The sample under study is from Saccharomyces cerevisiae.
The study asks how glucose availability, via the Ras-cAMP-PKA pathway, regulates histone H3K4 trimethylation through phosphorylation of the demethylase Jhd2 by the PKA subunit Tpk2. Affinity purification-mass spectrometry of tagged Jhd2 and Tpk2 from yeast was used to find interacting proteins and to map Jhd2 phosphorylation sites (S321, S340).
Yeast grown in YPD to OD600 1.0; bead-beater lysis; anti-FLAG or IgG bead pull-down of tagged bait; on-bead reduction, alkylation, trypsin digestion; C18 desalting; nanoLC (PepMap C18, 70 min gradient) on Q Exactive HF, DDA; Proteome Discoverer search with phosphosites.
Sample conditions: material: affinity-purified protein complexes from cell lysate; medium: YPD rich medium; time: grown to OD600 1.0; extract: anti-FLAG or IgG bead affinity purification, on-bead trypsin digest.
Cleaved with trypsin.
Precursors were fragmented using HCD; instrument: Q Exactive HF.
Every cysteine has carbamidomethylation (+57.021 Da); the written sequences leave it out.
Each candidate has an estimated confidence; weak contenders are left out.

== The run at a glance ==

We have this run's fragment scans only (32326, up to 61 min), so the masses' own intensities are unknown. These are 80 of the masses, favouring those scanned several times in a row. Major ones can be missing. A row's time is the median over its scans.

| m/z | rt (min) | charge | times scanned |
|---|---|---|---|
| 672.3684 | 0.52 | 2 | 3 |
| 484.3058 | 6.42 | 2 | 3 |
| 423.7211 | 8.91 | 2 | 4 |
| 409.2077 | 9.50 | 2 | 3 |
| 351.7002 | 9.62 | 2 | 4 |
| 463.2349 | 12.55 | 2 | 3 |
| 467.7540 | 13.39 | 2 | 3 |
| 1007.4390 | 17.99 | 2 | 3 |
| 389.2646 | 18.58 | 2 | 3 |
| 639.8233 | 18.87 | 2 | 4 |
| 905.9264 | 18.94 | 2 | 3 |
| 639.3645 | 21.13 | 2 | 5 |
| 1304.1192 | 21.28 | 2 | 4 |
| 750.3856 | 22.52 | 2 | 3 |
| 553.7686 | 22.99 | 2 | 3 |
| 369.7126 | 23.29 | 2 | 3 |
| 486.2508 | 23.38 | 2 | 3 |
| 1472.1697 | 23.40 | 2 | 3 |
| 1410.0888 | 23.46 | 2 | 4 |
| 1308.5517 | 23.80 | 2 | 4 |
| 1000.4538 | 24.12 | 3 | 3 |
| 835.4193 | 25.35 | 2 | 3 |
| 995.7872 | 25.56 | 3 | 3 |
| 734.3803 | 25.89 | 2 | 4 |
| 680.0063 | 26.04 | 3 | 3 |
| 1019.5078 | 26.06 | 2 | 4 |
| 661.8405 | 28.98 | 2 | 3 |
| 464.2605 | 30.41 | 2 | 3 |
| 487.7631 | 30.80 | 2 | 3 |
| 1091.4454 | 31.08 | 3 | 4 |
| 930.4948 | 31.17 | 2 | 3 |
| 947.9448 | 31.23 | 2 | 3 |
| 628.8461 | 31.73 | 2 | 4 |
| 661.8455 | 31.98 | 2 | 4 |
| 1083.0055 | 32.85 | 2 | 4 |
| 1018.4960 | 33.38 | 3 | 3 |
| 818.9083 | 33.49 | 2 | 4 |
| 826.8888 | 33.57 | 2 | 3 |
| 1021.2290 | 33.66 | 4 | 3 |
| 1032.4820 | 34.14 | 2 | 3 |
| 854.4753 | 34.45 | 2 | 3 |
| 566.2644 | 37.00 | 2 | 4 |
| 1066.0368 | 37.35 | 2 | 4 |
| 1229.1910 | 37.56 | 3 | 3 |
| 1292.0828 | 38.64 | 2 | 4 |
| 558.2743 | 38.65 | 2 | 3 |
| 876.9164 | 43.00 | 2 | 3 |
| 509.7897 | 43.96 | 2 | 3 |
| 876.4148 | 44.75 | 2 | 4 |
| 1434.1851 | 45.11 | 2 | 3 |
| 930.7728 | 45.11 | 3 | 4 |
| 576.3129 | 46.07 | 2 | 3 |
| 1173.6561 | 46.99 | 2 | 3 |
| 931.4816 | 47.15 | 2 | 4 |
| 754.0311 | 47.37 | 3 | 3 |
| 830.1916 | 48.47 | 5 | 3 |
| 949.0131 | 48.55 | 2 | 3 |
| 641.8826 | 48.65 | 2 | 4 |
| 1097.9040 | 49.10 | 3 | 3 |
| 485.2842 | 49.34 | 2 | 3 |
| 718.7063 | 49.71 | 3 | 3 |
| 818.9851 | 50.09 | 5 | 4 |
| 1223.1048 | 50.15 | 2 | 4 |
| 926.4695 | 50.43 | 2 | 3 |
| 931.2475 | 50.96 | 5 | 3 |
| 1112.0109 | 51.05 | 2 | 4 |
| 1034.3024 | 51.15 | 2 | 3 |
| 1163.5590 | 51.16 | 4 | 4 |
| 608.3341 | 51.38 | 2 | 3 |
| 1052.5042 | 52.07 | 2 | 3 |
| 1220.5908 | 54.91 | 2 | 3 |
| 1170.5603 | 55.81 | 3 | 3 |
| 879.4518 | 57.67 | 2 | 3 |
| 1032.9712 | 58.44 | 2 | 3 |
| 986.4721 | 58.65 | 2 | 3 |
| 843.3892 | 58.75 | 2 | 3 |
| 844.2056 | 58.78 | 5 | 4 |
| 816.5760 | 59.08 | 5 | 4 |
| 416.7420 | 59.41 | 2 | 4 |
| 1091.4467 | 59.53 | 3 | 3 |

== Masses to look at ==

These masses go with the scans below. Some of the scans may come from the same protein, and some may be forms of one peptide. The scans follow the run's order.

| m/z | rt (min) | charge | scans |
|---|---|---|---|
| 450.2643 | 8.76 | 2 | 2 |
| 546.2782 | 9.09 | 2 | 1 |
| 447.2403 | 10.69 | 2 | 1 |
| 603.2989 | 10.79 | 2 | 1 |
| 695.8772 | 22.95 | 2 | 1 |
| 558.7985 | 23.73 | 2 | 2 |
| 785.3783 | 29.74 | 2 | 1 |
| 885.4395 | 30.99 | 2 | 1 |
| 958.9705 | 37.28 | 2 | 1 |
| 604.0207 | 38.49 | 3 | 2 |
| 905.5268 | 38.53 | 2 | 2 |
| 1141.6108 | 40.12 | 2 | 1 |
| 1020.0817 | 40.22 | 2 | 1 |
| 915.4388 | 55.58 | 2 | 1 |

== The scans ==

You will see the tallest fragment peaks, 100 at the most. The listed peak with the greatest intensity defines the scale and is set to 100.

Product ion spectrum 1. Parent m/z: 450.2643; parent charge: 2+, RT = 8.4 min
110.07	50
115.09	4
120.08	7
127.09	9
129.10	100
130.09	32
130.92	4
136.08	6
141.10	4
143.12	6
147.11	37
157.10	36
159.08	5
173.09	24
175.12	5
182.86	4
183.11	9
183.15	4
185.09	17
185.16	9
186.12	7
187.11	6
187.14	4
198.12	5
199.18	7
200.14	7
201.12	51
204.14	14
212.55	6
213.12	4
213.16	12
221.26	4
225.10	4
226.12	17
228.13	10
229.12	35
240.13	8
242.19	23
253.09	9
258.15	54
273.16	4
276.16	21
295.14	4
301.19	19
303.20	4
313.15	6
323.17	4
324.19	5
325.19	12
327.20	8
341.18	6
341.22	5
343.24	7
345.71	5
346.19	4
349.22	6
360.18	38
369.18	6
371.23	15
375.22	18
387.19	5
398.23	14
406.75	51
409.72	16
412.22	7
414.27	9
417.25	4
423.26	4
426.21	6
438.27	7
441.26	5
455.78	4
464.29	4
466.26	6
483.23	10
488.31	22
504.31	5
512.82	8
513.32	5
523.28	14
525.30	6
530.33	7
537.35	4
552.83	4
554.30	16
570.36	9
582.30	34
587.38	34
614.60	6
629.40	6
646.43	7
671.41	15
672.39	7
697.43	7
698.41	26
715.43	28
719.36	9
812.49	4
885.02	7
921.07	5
Call: SPQVLVEK, probability 99%
Assignments:
mz,ion
129.10,y1-H2O
130.09,y1-NH3
147.11,y1
157.10,a2
185.09,b2
258.15,y2-H2O
276.16,y2
295.14,b3-H2O
313.15,b3
325.19,PQV internal
341.22,QVL internal
349.22,y6-H2O++
375.22,y3
398.23,y7-NH3++
406.75,y7++
412.22,b4
438.27,PQVL internal
441.26,precursor-H2O++
488.31,y4
525.30,b5
587.38,y5
697.43,y6-H2O
698.41,y6-NH3
715.43,y6
812.49,y7

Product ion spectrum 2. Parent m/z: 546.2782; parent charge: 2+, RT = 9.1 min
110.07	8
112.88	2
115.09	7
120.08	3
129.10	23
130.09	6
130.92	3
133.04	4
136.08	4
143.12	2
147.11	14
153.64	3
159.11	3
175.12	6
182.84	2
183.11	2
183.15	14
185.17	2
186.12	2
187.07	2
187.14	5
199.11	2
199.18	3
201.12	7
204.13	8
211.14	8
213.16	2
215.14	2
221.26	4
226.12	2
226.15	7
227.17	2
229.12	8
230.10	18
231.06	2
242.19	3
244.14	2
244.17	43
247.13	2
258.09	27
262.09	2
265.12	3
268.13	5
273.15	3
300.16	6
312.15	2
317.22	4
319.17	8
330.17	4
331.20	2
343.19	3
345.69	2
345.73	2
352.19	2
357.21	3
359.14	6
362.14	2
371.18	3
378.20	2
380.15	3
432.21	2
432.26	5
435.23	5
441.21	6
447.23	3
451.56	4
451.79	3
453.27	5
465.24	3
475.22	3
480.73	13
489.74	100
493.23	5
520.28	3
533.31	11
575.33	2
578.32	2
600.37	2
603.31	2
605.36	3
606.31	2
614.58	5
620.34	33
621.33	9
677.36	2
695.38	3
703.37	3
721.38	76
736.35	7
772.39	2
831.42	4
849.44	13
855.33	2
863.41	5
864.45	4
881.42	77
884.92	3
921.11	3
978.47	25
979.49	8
Call: IPCTSTISGR, probability 99%
Assignments:
mz,ion
133.04,imm. C(cam)
175.12,y1
183.11,IS-H2O internal
183.15,a2
187.14,TI-CO internal
201.12,IS internal
211.14,b2
215.14,TI internal
230.10,PC-CO internal
258.09,PC internal
262.09,CT internal
319.17,y3
352.19,y7-H2O++
359.14,PCT internal
371.18,b3
432.21,y8-H2O++
432.26,y4
441.21,y8++
480.73,y9-H2O++
489.74,y9++
533.31,y5
603.31,y6-NH3
620.34,y6
703.37,y7-H2O
721.38,y7
863.41,y8-H2O
881.42,y8
978.47,y9

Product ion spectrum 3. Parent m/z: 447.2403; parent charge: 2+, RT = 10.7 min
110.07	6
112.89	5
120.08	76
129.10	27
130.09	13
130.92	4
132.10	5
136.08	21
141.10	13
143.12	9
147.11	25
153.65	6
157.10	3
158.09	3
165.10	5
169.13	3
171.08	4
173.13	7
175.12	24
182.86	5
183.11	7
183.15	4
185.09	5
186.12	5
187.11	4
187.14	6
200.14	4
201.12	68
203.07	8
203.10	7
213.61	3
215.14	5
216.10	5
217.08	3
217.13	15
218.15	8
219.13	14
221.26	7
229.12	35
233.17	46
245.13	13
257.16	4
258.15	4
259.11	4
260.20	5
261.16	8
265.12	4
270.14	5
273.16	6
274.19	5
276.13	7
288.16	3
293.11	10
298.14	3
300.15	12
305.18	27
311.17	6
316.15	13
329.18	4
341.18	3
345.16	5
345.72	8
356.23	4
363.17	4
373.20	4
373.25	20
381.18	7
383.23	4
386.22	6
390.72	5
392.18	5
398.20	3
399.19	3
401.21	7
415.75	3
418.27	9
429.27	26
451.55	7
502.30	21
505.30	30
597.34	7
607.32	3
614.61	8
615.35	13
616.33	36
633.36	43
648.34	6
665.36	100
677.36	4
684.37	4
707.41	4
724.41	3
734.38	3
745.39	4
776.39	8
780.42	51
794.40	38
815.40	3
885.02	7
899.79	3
Call: VEYEVVR, probability 99%
Assignments:
mz,ion
136.08,imm. Y
158.09,y1-NH3
175.12,y1
201.12,a2
229.12,b2
257.16,y2-NH3
274.19,y2
356.23,y3-NH3
373.25,y3
392.18,b3
502.30,y4
648.34,y5-NH3
665.36,y5
776.39,y6-H2O
794.40,y6

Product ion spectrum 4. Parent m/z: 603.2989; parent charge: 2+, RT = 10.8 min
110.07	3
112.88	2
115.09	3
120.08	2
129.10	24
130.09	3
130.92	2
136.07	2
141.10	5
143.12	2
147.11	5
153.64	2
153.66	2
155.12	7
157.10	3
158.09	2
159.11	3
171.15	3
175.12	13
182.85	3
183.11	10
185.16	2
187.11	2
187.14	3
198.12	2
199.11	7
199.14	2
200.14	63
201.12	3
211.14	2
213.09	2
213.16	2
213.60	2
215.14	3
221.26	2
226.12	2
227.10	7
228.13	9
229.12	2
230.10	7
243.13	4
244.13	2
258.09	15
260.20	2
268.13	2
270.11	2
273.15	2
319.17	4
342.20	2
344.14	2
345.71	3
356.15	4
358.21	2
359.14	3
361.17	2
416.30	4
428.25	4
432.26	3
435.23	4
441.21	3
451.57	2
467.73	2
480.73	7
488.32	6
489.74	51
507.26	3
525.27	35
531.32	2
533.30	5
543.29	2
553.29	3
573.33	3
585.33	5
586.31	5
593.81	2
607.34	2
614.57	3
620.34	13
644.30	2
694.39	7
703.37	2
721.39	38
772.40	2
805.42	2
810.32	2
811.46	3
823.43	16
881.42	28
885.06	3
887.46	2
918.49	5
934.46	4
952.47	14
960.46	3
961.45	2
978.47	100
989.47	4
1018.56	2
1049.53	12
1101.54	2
Compared with scan 2, this peptide measures about 114.04 Da heavier. The peaks in common include scan 2's y4, y5, y6, y7, y8, y8++, y9 and y9++.
Call: NIPCTSTISGR, probability 99%
Assignments:
mz,ion
158.09,y1-NH3
175.12,y1
183.11,IS-H2O internal
187.14,TI-CO internal
200.14,a2
201.12,IS internal
211.14,IP internal
215.14,TI internal
228.13,b2
230.10,PC-CO internal
258.09,PC internal
319.17,y3
359.14,PCT internal
432.26,y4
441.21,y8++
480.73,y9-H2O++
489.74,y9++
533.30,y5
620.34,y6
703.37,y7-H2O
721.39,y7
881.42,y8
960.46,y9-H2O
961.45,y9-NH3
978.47,y9

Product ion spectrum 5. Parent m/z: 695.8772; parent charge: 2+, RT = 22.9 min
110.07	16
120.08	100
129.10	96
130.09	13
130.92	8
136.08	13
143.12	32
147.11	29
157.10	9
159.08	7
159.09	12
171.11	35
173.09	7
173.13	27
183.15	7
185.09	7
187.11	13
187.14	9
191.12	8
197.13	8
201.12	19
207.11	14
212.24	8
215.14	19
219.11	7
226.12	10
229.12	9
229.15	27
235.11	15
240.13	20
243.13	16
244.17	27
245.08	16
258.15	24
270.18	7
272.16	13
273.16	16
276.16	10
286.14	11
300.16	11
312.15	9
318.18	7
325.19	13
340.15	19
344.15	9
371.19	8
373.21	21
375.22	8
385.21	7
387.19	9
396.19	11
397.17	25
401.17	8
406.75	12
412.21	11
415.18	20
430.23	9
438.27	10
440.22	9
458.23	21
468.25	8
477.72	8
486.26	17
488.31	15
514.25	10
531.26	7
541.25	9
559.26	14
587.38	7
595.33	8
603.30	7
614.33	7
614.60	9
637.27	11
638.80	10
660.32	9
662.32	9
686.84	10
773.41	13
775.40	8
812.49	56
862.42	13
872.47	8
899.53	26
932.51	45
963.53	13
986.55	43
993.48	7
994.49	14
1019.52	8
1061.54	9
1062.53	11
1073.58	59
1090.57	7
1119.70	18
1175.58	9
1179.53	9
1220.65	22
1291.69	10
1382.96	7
Compared with scan 1, this peptide measures about 491.23 Da heavier. Shared peaks include scan 1's y1, y2, y3, y4, y5, y7 and y7++.
Call: VAFSSSPQVLVEK, probability 90%
Assignments:
mz,ion
120.08,imm. F
129.10,y1-H2O
130.09,y1-NH3
143.12,a2
147.11,y1
171.11,b2
258.15,y2-H2O
276.16,y2
318.18,b3
325.19,PQV internal
375.22,y3
406.75,y7++
488.31,y4
587.38,y5
812.49,y7
899.53,y8
986.55,y9
1073.58,y10
1220.65,y11
1291.69,y12

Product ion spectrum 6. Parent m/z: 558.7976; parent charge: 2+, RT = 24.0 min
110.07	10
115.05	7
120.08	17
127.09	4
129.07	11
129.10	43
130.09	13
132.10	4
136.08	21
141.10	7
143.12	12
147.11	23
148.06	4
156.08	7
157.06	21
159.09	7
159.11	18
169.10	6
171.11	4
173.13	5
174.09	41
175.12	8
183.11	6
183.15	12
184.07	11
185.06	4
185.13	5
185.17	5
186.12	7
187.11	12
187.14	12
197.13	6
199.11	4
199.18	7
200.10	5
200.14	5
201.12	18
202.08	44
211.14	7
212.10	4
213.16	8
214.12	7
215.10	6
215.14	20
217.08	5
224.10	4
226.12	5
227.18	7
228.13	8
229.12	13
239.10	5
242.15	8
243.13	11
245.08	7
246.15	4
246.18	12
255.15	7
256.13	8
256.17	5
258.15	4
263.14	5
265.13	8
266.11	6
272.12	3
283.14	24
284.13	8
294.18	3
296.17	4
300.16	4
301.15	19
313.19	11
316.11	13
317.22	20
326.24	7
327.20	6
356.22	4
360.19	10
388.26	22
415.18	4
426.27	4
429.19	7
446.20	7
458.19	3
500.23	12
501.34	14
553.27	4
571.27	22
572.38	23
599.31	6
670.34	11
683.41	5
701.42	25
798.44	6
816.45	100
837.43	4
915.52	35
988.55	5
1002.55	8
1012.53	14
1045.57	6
Call: NSVDEALAAVK, probability 99%
Assignments:
mz,ion
129.10,y1-H2O
130.09,y1-NH3
143.12,AV-CO internal
147.11,y1
159.11,SV-CO internal
169.10,SV-H2O internal
171.11,AV internal
174.09,a2
184.07,b2-H2O
185.06,b2-NH3
185.13,AL internal
187.11,SV internal
202.08,b2
215.10,VD internal
217.08,DE-CO internal
242.15,AAV internal
245.08,DE internal
246.18,y2
256.17,ALA internal
283.14,b3-H2O
284.13,b3-NH3
301.15,b3
316.11,DEA internal
317.22,y3
327.20,ALAA internal
388.26,y4
415.18,VDEA internal
501.34,y5
572.38,y6
683.41,y7-H2O
701.42,y7
798.44,y8-H2O
816.45,y8
915.52,y9
1002.55,y10

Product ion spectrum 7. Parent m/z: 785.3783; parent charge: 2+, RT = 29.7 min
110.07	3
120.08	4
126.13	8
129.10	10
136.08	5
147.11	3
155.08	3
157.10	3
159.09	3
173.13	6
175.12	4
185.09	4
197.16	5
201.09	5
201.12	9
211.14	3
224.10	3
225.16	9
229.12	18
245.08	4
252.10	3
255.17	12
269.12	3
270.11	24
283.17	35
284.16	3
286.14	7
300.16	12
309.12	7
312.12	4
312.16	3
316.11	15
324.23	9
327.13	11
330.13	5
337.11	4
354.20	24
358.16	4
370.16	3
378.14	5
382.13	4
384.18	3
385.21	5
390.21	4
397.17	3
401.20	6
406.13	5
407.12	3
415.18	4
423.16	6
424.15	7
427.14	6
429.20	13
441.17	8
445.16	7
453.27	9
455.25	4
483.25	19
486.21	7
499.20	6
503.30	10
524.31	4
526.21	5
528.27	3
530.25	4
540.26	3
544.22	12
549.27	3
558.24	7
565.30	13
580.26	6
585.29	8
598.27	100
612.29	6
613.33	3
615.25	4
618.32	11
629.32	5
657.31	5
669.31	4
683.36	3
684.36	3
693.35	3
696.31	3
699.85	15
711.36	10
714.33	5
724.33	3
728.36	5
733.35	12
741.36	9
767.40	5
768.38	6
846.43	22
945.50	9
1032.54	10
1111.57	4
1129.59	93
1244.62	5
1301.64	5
Call: NGPGDPSVLDDLSQR, probability 99%
Assignments:
mz,ion
175.12,y1
252.10,b3-NH3
269.12,b3
270.11,PGD internal
284.16,PSV internal
309.12,b4-NH3
327.13,GPGD internal
390.21,y3
423.16,b5-H2O
424.15,b5-NH3
441.17,b5
503.30,y4
565.30,y10++
618.32,y5
699.85,y13++
724.33,b8
728.36,y14++
733.35,y6
846.43,y7
945.50,y8
1032.54,y9
1111.57,y10-H2O
1129.59,y10
1244.62,y11
1301.64,y12

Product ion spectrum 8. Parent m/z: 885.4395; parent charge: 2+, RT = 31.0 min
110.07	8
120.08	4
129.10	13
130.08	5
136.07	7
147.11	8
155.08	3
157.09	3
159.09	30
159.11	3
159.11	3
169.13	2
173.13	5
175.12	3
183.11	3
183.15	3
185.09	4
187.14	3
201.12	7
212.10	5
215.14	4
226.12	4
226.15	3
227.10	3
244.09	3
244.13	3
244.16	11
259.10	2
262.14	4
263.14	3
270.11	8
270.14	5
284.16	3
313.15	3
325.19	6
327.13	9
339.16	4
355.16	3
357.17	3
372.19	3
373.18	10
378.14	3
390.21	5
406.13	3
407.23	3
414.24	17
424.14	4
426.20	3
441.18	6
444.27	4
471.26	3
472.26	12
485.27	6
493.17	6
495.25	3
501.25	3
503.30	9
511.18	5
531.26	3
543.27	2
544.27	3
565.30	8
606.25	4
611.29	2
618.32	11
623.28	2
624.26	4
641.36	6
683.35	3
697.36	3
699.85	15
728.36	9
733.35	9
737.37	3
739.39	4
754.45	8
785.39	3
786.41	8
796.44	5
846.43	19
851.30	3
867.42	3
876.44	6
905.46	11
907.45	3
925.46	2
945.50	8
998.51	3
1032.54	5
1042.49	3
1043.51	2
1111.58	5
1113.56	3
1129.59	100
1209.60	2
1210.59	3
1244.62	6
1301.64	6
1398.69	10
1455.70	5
Against scan 7, the neutral mass is about 200.12 Da heavier. The peaks in common include scan 7's y8, y9, y10, y10++, y11, y12, y13++ and y14++.
Call: ISNGPGDPSVLDDLSQR, probability 99%
Assignments:
mz,ion
173.13,a2
175.12,y1
183.11,b2-H2O
185.09,PS internal
201.12,b2
212.10,GPG internal
327.13,GPGD internal
355.16,b4-NH3
372.19,b4
373.18,y3-NH3
390.21,y3
503.30,y4
565.30,y10++
618.32,y5
623.28,b7-H2O
624.26,b7-NH3
699.85,y13++
728.36,y14++
733.35,y6
785.39,y15++
846.43,y7
876.44,precursor-H2O++
945.50,y8
1032.54,y9
1111.58,y10-H2O
1129.59,y10
1244.62,y11
1301.64,y12
1398.69,y13
1455.70,y14

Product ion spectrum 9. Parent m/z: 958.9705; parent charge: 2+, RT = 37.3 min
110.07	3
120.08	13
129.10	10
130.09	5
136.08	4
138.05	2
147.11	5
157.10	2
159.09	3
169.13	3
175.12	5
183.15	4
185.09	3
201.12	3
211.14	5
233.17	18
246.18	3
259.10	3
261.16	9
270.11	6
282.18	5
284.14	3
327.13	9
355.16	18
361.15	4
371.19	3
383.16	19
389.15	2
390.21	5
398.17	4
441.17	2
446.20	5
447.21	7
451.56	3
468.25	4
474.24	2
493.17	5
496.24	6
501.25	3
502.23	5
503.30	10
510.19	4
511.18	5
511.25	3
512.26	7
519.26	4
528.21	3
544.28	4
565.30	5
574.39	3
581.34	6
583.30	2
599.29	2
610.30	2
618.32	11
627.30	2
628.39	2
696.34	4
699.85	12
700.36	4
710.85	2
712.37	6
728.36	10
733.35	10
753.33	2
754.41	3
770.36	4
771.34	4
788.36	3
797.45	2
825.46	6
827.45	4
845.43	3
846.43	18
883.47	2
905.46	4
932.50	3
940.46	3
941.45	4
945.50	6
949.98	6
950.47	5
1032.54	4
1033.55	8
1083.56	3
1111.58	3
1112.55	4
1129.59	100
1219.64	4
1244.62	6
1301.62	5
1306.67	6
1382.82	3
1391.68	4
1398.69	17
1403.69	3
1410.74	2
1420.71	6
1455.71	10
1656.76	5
Relative to scan 8, this peptide measures about 147.06 Da heavier. The peaks in common include scan 8's y10, y10++, y11, y12, y13, y13++, y14 and y14++. Moved by the same mass: that scan's b4 to 519.26 (b5 here).
Call: FISNGPGDPSVLDDLSQR, probability 99%
Assignments:
mz,ion
120.08,imm. F
157.10,PS-CO internal
175.12,y1
185.09,PS internal
201.12,IS internal
233.17,a2
259.10,SNG internal
261.16,b2
270.11,PGD internal
327.13,GPGD internal
390.21,y3
501.25,b5-H2O
502.23,b5-NH3
503.30,y4
519.26,b5
565.30,y10++
599.29,b6-NH3
618.32,y5
627.30,PSVLDD internal
699.85,y13++
728.36,y14++
733.35,y6
770.36,b8-H2O
771.34,b8-NH3
788.36,b8
846.43,y7
945.50,y8
949.98,precursor-H2O++
950.47,precursor-NH3++
1032.54,y9
1111.58,y10-H2O
1112.55,y10-NH3
1129.59,y10
1244.62,y11
1301.62,y12
1398.69,y13
1455.71,y14
1656.76,y16

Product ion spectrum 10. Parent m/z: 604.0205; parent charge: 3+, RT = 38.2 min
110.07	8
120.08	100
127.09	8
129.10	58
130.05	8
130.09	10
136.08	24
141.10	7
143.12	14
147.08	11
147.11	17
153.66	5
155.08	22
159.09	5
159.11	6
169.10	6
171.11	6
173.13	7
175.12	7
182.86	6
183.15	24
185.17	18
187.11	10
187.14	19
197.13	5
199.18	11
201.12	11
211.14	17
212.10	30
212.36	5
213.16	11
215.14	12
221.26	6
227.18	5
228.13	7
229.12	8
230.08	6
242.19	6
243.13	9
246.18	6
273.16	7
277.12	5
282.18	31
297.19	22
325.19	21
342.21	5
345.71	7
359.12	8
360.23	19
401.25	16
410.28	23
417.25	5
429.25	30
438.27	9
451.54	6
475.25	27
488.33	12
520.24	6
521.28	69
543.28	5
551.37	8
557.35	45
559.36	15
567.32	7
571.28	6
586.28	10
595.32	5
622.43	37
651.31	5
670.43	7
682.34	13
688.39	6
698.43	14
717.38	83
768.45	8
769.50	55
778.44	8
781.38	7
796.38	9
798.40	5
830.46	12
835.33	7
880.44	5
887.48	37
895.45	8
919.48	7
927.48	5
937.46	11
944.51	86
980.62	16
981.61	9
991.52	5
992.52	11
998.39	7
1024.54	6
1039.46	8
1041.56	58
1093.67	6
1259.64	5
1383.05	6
Call: VLKPIAFPGGLLEDNVK, probability 99%
Assignments:
mz,ion
120.08,imm. F
127.09,PG-CO internal
129.10,y1-H2O
130.09,y1-NH3
143.12,GL-CO internal
147.11,y1
155.08,PG internal
171.11,GL internal
185.17,a2
199.18,LL-CO internal
211.14,b4-NH3++
212.10,PGG internal
213.16,b2
215.14,LE-CO internal
227.18,LL internal
228.13,GGL internal
230.08,DN internal
242.19,LK internal
243.13,LE internal
246.18,y2
282.18,PIA internal
325.19,PGGL internal
359.12,EDN internal
360.23,y3
410.28,KPIA internal
429.25,PIAF internal
475.25,y4
521.28,y10++
567.32,PGGLLE internal
586.28,y5-H2O
622.43,b6
717.38,y6
769.50,b7
830.46,y7
887.48,y8
927.48,y9-NH3
944.51,y9
1024.54,y10-NH3
1041.56,y10
1093.67,b11

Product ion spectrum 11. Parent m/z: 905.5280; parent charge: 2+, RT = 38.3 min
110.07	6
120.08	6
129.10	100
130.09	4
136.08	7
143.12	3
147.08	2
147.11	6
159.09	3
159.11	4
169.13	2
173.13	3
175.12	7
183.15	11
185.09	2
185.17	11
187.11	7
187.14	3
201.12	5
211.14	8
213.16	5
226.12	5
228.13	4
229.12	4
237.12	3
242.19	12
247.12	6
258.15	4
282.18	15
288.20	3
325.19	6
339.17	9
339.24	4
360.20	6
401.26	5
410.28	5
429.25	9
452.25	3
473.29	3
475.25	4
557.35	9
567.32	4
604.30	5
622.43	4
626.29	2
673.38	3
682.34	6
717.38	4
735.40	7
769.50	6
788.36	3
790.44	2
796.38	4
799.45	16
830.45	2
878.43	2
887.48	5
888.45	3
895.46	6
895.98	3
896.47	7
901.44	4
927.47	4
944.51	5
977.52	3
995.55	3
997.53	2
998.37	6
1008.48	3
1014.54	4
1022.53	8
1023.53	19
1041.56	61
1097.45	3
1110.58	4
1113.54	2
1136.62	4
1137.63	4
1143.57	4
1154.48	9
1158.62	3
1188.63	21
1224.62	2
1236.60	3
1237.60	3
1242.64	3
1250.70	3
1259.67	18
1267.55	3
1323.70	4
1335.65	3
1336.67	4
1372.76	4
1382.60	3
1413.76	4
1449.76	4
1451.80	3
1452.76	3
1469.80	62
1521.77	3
The same neutral mass as scan 10, in a different charge state and at about the same time. Shared peaks include scan 10's b6, b7, y1, y4, y6, y8, y9 and y10.
Call: VLKPIAFPGGLLEDNVK, probability 99%
Assignments:
mz,ion
120.08,imm. F
129.10,y1-H2O
130.09,y1-NH3
147.11,y1
185.17,a2
213.16,b2
228.13,GGL internal
282.18,PIA internal
325.19,PGGL internal
339.24,LKP internal
410.28,KPIA internal
429.25,PIAF internal
475.25,y4
567.32,PGGLLE internal
604.30,y5
622.43,b6
717.38,y6
735.40,y14++
769.50,b7
790.44,y15-H2O++
799.45,y15++
887.48,y8
944.51,y9
1041.56,y10
1188.63,y11
1242.64,y12-NH3
1259.67,y12
1372.76,y13
1451.80,y14-H2O
1452.76,y14-NH3
1469.80,y14

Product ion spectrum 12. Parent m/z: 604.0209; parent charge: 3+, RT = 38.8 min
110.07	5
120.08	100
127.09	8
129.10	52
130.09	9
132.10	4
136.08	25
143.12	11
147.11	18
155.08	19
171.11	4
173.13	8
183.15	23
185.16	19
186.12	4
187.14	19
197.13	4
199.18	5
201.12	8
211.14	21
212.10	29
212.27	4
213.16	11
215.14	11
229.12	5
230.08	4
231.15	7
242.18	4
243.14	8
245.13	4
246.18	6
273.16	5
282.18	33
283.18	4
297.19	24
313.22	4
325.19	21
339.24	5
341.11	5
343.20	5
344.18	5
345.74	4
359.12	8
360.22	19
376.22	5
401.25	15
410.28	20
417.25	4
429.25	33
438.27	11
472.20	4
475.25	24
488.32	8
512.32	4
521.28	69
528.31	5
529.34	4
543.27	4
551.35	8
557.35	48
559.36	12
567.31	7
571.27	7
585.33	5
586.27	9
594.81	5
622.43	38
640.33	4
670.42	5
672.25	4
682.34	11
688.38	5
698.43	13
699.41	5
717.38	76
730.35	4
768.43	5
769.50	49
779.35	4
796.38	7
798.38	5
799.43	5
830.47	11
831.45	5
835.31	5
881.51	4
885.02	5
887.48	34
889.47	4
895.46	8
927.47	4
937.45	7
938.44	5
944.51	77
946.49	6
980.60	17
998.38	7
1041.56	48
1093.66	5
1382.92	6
Same neutral mass as scan 11, in a different charge state and at about the same time. Recurring here: scan 11's b6, b7, y1, y4, y6, y8, y9 and y10.
Call: VLKPIAFPGGLLEDNVK, probability 99%
Assignments:
mz,ion
120.08,imm. F
127.09,PG-CO internal
129.10,y1-H2O
130.09,y1-NH3
143.12,GL-CO internal
147.11,y1
155.08,PG internal
171.11,GL internal
185.16,a2
211.14,b4-NH3++
212.10,PGG internal
213.16,b2
215.14,LE-CO internal
230.08,DN internal
242.18,LK internal
243.14,LE internal
245.13,FP internal
246.18,y2
282.18,PIA internal
325.19,PGGL internal
339.24,LKP internal
341.11,EDN-H2O internal
343.20,y3-NH3
359.12,EDN internal
360.22,y3
410.28,KPIA internal
429.25,PIAF internal
475.25,y4
521.28,y10++
567.31,PGGLLE internal
622.43,b6
717.38,y6
769.50,b7
830.47,y7
887.48,y8
944.51,y9
980.60,b10
1041.56,y10

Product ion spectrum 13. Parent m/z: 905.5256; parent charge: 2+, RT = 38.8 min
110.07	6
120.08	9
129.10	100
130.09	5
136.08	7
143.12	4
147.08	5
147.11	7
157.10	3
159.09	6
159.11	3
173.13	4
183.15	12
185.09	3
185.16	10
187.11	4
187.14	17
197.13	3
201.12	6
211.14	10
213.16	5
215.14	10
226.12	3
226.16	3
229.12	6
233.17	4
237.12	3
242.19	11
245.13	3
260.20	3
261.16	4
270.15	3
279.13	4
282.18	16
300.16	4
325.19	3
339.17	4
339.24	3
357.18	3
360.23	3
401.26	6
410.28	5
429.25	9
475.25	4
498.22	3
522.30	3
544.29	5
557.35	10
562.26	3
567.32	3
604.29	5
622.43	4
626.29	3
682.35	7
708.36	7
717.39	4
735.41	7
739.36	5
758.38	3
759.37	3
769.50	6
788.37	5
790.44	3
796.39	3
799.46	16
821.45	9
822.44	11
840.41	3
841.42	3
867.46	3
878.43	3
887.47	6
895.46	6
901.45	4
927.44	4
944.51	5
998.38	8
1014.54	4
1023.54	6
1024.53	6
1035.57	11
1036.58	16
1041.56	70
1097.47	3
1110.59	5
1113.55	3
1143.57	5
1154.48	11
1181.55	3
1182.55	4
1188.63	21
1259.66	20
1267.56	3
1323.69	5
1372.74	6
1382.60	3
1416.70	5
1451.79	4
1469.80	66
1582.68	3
The same neutral mass as scan 10, in a different charge state. Shared peaks include scan 10's b7, y1, y3, y4, y6, y8, y9 and y10.
Call: VLKPIAFPGGLLEDNVK, probability 99%
Assignments:
mz,ion
120.08,imm. F
129.10,y1-H2O
130.09,y1-NH3
147.11,y1
185.16,a2
213.16,b2
282.18,PIA internal
325.19,PGGL internal
339.24,LKP internal
360.23,y3
410.28,KPIA internal
429.25,PIAF internal
475.25,y4
567.32,PGGLLE internal
604.29,y5
622.43,b6
717.39,y6
735.41,y14++
769.50,b7
790.44,y15-H2O++
799.46,y15++
887.47,y8
944.51,y9
1023.54,y10-H2O
1024.53,y10-NH3
1041.56,y10
1188.63,y11
1259.66,y12
1372.74,y13
1451.79,y14-H2O
1469.80,y14

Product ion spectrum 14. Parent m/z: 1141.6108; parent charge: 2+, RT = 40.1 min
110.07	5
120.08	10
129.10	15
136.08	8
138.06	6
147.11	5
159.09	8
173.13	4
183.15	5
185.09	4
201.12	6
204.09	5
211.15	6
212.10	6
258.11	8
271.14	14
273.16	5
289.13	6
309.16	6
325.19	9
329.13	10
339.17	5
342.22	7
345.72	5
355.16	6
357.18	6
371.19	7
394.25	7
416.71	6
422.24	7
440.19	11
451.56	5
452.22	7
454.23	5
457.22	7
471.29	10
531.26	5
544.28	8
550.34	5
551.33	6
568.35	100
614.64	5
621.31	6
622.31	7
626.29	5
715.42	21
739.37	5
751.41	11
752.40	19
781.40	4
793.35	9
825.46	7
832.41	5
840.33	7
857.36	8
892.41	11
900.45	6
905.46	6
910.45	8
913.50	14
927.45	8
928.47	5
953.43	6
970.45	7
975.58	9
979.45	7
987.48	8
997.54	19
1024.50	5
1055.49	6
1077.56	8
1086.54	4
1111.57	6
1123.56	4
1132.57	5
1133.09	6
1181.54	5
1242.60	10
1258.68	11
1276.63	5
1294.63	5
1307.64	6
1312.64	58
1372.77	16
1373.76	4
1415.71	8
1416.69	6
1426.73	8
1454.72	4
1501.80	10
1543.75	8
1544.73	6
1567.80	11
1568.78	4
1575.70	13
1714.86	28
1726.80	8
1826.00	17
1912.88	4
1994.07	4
Call: KCPAPNLEGGPSVFIFPPNIK, probability 90%
Assignments:
mz,ion
120.08,imm. F
129.10,y1-H2O
147.11,y1
212.10,GGP internal
289.13,b2
309.16,PPN internal
325.19,PNL internal
329.13,CPA internal
339.17,NLE-H2O internal
357.18,NLE internal
422.24,PPNI internal
440.19,b4-NH3
454.23,PNLE internal
457.22,b4
471.29,y4
551.33,y5-NH3
568.35,y5
715.42,y6
751.41,y14++
781.40,b7
910.45,b8
913.50,y17++
975.58,y8
997.54,y19++
1024.50,b10
1077.56,y20++
1133.09,precursor-NH3++
1307.64,b13
1372.77,y13
1454.72,b14
1501.80,y14
1567.80,b15
1714.86,b16
1826.00,y17
1994.07,y19

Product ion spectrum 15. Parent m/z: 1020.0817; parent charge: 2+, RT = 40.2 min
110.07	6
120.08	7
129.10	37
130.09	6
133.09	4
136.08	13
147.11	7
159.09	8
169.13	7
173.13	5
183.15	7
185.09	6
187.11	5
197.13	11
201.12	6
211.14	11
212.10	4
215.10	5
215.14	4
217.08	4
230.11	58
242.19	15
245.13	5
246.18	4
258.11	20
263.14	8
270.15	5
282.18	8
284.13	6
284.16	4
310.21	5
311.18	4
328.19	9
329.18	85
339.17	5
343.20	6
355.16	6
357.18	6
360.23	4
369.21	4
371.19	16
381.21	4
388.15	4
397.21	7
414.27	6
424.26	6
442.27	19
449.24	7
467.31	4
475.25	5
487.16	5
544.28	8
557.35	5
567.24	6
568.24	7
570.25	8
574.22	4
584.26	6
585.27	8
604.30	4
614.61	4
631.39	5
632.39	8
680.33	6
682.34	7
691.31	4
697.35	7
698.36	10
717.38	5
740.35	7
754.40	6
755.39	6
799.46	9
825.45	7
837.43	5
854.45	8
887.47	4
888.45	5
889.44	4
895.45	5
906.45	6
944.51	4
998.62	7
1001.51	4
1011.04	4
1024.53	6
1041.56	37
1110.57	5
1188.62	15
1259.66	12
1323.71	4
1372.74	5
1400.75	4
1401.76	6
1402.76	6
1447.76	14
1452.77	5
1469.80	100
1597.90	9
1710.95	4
Against scan 11, this peptide measures about 229.11 Da heavier. Recurring here: that scan's y8, y9, y10, y11, y12, y13, y14 and y15++. Shifted by that mass: that scan's b2 to 442.27 (b4 here), b7 to 998.62 (b9 here).
Call: TQVLKPIAFPGGLLEDNVK, probability 99%
Assignments:
mz,ion
120.08,imm. F
129.10,y1-H2O
130.09,y1-NH3
147.11,y1
183.15,PI-CO internal
211.14,PI internal
212.10,b2-H2O
230.11,b2
242.19,LK internal
246.18,y2
282.18,PIA internal
311.18,b3-H2O
329.18,b3
343.20,y3-NH3
360.23,y3
414.27,a4
424.26,b4-H2O
442.27,b4
475.25,y4
604.30,y5
717.38,y6
799.46,y15++
887.47,y8
944.51,y9
998.62,b9
1024.53,y10-NH3
1041.56,y10
1188.62,y11
1259.66,y12
1372.74,y13
1452.77,y14-NH3
1469.80,y14
1597.90,y15
1710.95,y16

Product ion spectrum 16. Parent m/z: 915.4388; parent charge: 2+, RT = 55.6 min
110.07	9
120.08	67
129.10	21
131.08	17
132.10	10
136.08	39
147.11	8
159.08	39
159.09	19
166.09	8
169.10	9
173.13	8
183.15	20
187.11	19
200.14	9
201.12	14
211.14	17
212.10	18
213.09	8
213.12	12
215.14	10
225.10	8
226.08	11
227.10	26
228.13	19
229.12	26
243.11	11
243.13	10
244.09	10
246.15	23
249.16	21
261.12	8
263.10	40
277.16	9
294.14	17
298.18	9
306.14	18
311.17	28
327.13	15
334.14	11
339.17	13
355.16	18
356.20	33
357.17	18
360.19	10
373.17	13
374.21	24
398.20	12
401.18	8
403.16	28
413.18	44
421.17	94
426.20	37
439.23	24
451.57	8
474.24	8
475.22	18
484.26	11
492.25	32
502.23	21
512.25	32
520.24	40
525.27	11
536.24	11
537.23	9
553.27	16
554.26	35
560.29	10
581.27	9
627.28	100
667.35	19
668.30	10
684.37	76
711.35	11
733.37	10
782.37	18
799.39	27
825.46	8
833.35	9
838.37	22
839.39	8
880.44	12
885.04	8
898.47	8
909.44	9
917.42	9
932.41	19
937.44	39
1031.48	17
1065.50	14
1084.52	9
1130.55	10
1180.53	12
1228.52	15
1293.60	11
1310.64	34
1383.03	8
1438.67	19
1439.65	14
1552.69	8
Call: SAFDVPEWVDPNVQNL, probability 99%
Assignments:
mz,ion
120.08,imm. F
131.08,a2
132.10,y1
159.08,b2
159.09,imm. W
228.13,y2-H2O
229.12,y2-NH3
246.15,y2
306.14,b3
311.17,PNV internal
327.13,DPN internal
334.14,AFD internal
356.20,y3-H2O
357.17,y3-NH3
374.21,y3
401.18,WVD internal
403.16,b4-H2O
413.18,PEW internal
421.17,b4
426.20,VDPN internal
439.23,PNVQ internal
492.25,a5
502.23,b5-H2O
512.25,VPEW internal
520.24,b5
553.27,PNVQN internal
627.28,PEWVD internal
667.35,y6-NH3
684.37,y6
782.37,y7-NH3
799.39,y7
898.47,y8
932.41,b8
1031.48,b9
1293.60,y11-NH3
1310.64,y11
1438.67,b13-H2O
1439.65,b13-NH3

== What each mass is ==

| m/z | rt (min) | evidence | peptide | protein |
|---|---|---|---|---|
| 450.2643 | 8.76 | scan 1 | SPQVLVEK | URA2 |
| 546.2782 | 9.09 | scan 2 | IPCTSTISGR | URA2 |
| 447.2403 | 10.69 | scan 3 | VEYEVVR | URA2 (or a close relative) |
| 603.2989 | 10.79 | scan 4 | NIPCTSTISGR | URA2 |
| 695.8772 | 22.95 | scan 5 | VAFSSSPQVLVEK | URA2 |
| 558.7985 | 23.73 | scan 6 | NSVDEALAAVK | URA2 |
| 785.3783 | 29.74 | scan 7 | NGPGDPSVLDDLSQR | URA2 |
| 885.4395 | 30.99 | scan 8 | ISNGPGDPSVLDDLSQR | URA2 |
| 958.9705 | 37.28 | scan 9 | FISNGPGDPSVLDDLSQR | URA2 |
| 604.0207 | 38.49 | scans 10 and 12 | VLKPIAFPGGLLEDNVK | URA2 |
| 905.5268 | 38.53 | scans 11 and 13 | VLKPIAFPGGLLEDNVK | URA2 |
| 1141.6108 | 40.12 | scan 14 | KCPAPNLEGGPSVFIFPPNIK | - |
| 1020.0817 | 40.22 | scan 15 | TQVLKPIAFPGGLLEDNVK | URA2 |
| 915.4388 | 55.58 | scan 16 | SAFDVPEWVDPNVQNL | URA2 |

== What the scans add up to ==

- Scans 1, 2, 3, 4, 5, 6, 7, 8, 9, 10, 11, 12, 13, 15 and 16: 12 peptides of Multifunctional protein URA2 (URA2, P07259). These scans cover residues 180-195, 269-286, 327-337, 413-431, 579-589, 623-635 and 643-649 of its 2214 residues. 1 of the peptides could also come from a close relative.